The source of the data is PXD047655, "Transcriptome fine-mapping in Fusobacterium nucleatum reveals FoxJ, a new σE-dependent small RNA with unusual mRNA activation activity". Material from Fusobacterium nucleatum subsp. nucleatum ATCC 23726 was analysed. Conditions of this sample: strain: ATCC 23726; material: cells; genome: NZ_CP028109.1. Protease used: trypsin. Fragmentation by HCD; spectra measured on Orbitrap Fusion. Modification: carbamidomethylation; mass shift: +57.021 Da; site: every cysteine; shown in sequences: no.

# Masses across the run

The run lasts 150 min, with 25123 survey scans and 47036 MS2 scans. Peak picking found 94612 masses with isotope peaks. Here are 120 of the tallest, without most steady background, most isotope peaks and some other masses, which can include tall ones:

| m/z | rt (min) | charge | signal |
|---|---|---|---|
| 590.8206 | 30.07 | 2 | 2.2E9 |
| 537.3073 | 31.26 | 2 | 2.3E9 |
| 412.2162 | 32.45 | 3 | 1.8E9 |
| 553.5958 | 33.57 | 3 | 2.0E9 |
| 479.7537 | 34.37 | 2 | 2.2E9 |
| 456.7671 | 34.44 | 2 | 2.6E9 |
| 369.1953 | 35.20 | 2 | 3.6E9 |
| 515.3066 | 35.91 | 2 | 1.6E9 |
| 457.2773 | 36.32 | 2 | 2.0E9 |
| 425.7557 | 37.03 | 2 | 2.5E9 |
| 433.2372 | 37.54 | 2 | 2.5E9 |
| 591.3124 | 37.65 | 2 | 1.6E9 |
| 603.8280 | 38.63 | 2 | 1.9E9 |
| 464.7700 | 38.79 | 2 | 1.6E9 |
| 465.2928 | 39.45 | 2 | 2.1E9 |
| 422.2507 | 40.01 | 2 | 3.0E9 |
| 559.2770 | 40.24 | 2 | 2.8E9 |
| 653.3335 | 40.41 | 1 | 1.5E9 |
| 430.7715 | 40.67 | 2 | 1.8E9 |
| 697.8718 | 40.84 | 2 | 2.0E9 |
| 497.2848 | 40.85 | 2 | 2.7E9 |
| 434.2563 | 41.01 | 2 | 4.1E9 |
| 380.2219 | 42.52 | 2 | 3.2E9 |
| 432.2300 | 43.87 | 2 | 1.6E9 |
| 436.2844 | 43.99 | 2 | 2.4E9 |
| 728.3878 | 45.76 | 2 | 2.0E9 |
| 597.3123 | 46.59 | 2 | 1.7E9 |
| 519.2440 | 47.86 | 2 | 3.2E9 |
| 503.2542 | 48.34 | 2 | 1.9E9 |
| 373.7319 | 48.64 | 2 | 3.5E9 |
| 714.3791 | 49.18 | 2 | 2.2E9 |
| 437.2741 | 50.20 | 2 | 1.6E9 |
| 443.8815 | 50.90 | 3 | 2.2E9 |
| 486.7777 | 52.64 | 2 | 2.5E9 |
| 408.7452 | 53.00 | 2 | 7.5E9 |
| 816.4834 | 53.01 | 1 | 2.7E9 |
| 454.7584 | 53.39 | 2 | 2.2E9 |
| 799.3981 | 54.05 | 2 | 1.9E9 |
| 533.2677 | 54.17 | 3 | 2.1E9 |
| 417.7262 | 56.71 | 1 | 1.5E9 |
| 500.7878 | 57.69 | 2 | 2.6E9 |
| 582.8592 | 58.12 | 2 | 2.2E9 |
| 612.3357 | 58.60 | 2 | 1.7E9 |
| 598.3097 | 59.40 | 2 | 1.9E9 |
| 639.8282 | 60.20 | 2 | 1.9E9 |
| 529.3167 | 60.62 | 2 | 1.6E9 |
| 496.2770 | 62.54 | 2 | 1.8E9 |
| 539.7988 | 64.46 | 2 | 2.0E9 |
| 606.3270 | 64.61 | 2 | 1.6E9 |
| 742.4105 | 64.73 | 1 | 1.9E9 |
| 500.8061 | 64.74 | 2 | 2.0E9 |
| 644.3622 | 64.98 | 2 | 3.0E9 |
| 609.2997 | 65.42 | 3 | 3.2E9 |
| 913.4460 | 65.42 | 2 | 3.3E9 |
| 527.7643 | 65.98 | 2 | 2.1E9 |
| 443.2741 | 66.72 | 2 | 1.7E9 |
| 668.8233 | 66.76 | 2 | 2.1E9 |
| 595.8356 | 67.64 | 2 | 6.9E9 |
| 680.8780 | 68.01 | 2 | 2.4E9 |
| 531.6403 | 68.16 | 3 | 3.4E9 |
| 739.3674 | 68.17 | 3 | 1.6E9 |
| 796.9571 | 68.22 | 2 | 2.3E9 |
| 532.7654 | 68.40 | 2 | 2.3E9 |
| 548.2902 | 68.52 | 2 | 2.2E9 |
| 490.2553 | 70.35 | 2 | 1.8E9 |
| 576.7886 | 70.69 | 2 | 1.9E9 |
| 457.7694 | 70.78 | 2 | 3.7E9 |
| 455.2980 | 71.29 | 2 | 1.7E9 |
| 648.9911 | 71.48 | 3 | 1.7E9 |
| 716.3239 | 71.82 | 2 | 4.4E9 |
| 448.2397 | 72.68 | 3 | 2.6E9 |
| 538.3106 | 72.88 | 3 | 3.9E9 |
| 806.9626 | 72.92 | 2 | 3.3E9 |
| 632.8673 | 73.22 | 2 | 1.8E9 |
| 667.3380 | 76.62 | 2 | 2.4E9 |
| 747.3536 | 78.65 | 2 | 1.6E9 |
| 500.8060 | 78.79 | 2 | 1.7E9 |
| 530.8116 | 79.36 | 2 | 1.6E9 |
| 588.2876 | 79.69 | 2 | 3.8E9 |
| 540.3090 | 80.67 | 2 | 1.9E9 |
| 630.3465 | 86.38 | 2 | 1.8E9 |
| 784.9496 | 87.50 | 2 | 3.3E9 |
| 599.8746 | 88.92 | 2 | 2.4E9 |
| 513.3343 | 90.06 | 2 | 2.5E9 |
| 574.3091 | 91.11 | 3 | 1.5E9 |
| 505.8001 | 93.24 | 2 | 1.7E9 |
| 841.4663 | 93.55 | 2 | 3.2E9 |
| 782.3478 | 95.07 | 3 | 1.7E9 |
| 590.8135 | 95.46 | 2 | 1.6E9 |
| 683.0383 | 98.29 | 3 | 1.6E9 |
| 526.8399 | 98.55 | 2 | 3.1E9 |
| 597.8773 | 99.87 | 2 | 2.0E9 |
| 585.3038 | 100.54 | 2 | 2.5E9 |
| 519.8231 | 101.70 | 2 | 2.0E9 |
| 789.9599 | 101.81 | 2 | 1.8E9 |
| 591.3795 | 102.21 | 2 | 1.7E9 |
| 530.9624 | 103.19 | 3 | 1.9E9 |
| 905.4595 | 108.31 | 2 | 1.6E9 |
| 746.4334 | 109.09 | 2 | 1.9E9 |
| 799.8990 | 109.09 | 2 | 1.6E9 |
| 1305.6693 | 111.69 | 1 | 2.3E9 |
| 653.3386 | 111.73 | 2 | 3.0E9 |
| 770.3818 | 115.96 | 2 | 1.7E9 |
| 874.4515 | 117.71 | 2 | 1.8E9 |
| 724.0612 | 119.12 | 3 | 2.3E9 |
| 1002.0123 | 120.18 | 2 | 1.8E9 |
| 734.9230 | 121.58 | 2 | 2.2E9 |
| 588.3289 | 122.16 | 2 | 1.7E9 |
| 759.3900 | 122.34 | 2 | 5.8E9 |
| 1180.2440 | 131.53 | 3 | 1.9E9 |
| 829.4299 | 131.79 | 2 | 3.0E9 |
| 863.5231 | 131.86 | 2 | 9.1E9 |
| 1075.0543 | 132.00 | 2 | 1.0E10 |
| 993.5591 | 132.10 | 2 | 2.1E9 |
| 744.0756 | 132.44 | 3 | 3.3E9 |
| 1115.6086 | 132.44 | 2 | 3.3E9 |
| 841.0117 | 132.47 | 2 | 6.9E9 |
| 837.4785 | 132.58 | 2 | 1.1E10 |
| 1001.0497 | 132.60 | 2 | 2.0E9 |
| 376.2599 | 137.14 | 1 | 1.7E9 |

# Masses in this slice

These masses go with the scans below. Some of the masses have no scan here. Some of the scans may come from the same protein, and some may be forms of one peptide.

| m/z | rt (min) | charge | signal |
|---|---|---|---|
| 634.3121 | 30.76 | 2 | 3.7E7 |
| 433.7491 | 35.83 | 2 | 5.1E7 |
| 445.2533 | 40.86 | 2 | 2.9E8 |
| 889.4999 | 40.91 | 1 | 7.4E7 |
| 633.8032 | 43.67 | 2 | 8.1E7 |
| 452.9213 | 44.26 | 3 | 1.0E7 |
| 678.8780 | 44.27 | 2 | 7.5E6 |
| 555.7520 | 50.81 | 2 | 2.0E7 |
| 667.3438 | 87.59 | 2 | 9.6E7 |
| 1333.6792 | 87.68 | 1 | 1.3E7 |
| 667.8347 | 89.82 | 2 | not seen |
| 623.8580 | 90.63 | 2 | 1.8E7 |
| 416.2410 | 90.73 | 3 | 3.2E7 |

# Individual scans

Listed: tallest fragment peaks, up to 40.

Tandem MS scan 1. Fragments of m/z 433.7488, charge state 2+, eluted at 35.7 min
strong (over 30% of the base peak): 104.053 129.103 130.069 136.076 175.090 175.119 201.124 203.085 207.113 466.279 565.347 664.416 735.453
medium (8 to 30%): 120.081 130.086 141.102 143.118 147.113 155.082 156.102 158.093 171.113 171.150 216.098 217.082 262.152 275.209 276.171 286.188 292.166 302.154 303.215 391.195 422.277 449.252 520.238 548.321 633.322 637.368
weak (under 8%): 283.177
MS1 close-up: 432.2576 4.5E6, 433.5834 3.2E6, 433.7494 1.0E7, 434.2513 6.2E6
What each peak is:
175.119 y1+
303.215 y2+
466.279 y3+
565.347 y4+
283.177 y4++
664.416 y5+
735.453 y6+
203.085 b2+
302.154 b3+
158.093 y1-NH3+
286.188 y2-NH3+
449.252 y3-NH3+
548.321 y4-NH3+
175.090 a2+
143.118 internal-AV-CO
171.113 internal-AV
292.166 internal-YK
104.053 imm M
136.076 imm Y
Candidate: MAVVYKR
Estimated probability: 99%

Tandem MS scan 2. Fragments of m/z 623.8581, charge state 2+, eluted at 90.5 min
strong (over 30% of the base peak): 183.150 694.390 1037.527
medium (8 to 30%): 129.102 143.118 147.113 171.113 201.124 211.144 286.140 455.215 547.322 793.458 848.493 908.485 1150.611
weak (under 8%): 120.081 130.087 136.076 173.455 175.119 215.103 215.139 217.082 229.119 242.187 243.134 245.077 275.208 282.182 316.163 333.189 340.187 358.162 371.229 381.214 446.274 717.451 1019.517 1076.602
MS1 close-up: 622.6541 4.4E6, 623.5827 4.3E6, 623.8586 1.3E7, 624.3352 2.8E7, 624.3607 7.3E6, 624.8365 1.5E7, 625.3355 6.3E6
What each peak is:
147.113 y1+
275.208 y2+
717.451 y6+
848.493 y7+
1076.602 y9+
171.113 b2+
286.140 b3+
129.102 y1-H2O+
130.087 y1-NH3+
381.214 b4-H2O+
143.118 a2+
Candidate: AVDIMESLLKK
Estimated probability: 99%

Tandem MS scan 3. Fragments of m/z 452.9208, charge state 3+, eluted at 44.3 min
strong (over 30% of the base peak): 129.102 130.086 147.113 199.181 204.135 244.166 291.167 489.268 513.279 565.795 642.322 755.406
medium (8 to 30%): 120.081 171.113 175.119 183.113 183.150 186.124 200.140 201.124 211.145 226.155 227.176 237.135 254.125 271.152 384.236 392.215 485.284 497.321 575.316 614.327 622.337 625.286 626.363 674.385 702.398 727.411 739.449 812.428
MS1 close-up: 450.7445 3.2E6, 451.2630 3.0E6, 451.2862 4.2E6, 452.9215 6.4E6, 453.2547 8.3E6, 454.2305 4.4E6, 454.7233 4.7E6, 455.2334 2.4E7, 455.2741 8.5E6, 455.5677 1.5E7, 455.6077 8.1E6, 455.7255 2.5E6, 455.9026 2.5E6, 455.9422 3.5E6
What each peak is:
147.113 y1+
204.135 y2+
291.167 y3+
392.215 y4+
489.268 y5+
565.795 y10++
622.337 y11++
227.176 b2+
497.321 b4+
739.449 b6+
129.102 y1-H2O+
130.086 y1-NH3+
186.124 y2-H2O+
199.181 a2+
271.152 internal-NR
384.236 internal-INR
513.279 internal-NRLE
Candidate: LINRLEEPTSGK
Estimated probability: 99%

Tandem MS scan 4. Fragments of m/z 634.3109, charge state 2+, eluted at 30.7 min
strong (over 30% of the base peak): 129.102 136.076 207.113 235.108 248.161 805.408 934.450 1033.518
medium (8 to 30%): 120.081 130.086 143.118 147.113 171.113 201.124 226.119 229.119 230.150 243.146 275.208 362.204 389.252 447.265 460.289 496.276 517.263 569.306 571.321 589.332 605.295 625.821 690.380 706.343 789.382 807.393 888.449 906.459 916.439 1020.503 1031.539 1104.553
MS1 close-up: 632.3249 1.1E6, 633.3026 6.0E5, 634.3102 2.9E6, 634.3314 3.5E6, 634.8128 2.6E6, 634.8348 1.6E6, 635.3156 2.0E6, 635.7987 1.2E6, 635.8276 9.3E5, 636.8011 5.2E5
What each peak is: no ion series assigned
Candidate: unidentified

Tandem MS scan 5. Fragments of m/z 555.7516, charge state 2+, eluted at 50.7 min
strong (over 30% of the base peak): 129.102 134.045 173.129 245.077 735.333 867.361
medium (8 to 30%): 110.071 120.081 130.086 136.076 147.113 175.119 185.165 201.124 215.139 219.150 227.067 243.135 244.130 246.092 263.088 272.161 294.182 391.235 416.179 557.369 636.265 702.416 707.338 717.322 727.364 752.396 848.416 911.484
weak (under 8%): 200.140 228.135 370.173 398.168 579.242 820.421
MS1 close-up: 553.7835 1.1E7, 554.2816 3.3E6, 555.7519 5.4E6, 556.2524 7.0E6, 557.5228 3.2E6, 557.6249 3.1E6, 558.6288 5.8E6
What each peak is:
134.045 y1+
263.088 y2+
244.130 b2+
416.179 b4+
579.242 b5+
636.265 b6+
735.333 b7+
848.416 b8+
245.077 y2-H2O+
398.168 b4-H2O+
717.322 b7-H2O+
707.338 a7+
820.421 a8+
215.139 internal-IE-CO
243.135 internal-IE
136.076 imm Y
Candidate: KDGDYGVIED
Estimated probability: 99%

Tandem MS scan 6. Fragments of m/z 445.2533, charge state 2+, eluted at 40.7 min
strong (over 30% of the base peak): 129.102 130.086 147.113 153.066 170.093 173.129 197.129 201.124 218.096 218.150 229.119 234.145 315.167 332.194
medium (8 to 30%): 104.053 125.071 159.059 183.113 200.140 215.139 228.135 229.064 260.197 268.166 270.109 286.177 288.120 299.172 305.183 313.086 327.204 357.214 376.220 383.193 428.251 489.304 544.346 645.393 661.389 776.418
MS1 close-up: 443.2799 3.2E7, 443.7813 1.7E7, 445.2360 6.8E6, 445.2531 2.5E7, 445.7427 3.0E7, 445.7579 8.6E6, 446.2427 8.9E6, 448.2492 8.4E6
What each peak is:
147.113 y1+
234.145 y2+
305.183 y3+
376.220 y4+
489.304 y5+
661.389 y7+
776.418 y8+
229.119 b2+
129.102 y1-H2O+
130.086 y1-NH3+
383.193 b4-H2O+
201.124 a2+
268.166 internal-ATL-H2O
270.109 internal-DAT-H2O
286.177 internal-ATL
288.120 internal-DAT
357.214 internal-ATLA
Candidate: IDATLAASK
Estimated probability: 99%

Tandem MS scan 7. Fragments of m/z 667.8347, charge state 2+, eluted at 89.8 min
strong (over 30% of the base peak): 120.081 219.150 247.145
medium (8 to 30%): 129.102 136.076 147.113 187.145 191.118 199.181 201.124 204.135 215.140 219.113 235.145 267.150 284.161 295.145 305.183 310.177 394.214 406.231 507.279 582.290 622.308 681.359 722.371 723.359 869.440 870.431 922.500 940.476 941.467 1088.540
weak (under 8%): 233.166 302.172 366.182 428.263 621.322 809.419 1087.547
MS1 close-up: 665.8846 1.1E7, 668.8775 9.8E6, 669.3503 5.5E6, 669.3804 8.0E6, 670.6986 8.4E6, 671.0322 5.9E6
What each peak is:
147.113 y1+
204.135 y2+
305.183 y3+
406.231 y4+
507.279 y5+
622.308 y6+
723.359 y7+
870.431 y8+
941.467 y9+
1088.540 y10+
247.145 b2+
394.214 b3+
129.102 y1-H2O+
219.150 a2+
191.118 internal-FA-CO
219.113 internal-FA
267.150 internal-FF-CO
295.145 internal-FF
366.182 internal-FFA
120.081 imm F
Candidate: VFFAFTN(deam)TTTGK
Estimated probability: 85%
Competing matches: VFFAFTNTTTGK picked at isotope +1 (10%)
A deamidated peptide is hard to tell from a heavier isotope of the unmodified one.

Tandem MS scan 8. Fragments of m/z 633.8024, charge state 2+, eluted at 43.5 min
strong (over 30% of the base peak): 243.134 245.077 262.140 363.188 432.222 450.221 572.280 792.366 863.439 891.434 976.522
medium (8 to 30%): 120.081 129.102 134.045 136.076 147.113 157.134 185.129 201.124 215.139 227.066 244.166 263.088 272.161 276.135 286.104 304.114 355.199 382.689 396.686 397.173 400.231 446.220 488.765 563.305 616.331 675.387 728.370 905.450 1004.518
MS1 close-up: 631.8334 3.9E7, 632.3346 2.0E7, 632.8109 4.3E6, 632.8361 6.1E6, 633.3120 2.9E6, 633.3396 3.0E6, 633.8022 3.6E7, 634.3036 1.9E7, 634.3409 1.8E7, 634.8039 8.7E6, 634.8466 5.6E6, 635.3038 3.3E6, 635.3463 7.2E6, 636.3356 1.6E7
Compared with scan 5, the neutral mass is about 156.10 Da heavier. Shared peaks include that scan's y1+ and y2+. Shifted by that mass: scan 5's b2+ to 400.231 (b3+ here), b4+ to 572.280 (b5+ here), b6+ to 792.366 (b7+ here), b7+ to 891.434 (b8+ here), b8+ to 1004.518 (b9+ here).
What each peak is:
134.045 y1+
263.088 y2+
400.231 b3+
572.280 b5+
792.366 b7+
396.686 b7++
891.434 b8+
446.220 b8++
1004.518 b9+
245.077 y2-H2O+
863.439 a8+
976.522 a9+
136.076 imm Y
Candidate: RKDGDYGVIED
Estimated probability: 99%

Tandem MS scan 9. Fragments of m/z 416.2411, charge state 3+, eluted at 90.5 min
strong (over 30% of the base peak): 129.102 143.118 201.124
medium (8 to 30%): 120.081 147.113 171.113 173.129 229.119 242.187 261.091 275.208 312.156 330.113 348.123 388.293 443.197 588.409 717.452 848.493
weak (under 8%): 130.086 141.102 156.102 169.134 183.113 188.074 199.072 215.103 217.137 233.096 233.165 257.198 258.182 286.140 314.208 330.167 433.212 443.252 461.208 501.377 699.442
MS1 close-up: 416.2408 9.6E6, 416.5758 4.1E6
The same neutral mass as scan 2, at another charge and at about the same time. Recurring here: that scan's b2+, b3+, y1+, y2+, y6+ and y7+.
What each peak is:
147.113 y1+
275.208 y2+
388.293 y3+
501.377 y4+
588.409 y5+
717.452 y6+
848.493 y7+
171.113 b2+
286.140 b3+
129.102 y1-H2O+
130.086 y1-NH3+
257.198 y2-H2O+
258.182 y2-NH3+
699.442 y6-H2O+
143.118 a2+
312.156 internal-ESL-H2O
314.208 internal-SLL
330.113 internal-MES-H2O
330.167 internal-ESL
348.123 internal-MES
443.252 internal-ESLL
461.208 internal-IMES
Candidate: AVDIMESLLKK
Estimated probability: 99%

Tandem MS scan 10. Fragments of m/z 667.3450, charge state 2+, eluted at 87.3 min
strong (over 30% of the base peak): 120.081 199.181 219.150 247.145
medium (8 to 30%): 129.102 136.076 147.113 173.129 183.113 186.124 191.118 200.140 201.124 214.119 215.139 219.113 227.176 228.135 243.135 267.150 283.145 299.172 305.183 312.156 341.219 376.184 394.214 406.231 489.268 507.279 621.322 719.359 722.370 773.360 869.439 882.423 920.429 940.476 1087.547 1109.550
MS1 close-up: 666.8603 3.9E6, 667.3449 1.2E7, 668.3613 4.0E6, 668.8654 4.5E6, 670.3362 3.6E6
Compared with scan 7, this peptide measures about 0.98 Da lighter. Recurring here: scan 7's b2+, b3+, y1+, y3+, y4+ and y5+. Shifted by that mass: scan 7's y6+ to 621.322, y7+ to 722.370, y8+ to 869.439, y9+ to 940.476, y10+ to 1087.547.
What each peak is:
147.113 y1+
305.183 y3+
406.231 y4+
507.279 y5+
621.322 y6+
722.370 y7+
869.439 y8+
940.476 y9+
1087.547 y10+
247.145 b2+
394.214 b3+
129.102 y1-H2O+
186.124 y2-H2O+
489.268 y5-H2O+
219.150 a2+
191.118 internal-FA-CO
219.113 internal-FA
120.081 imm F
Candidate: VFFAFTNTTTGK
Estimated probability: 99%

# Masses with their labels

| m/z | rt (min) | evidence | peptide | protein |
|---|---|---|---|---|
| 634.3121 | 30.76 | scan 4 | no label | - |
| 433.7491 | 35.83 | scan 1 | MAVVYKR | raiA |
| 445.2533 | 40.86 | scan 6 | IDATLAASK | raiA |
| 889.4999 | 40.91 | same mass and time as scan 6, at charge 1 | IDATLAASK | raiA |
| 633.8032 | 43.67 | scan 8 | RKDGDYGVIED | raiA |
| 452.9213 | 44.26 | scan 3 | LINRLEEPTSGK | metN |
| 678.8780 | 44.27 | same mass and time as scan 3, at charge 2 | LINRLEEPTSGK | metN |
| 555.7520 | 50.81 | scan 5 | KDGDYGVIED | raiA |
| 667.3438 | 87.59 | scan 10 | VFFAFTNTTTGK | raiA |
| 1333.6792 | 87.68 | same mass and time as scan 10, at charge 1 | VFFAFTNTTTGK | raiA |
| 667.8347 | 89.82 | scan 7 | VFFAFTN(deam)TTTGK | raiA |
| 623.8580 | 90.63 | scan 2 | AVDIMESLLKK | raiA |
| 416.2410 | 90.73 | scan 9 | AVDIMESLLKK | raiA |

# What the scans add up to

- Scans 1, 2, 5, 6, 7, 8, 9 and 10: 6 peptides of Ribosome hibernation promoting factor (raiA, D5RD85). These scans cover residues 37-45, 81-91 and 153-181 of its 181 residues.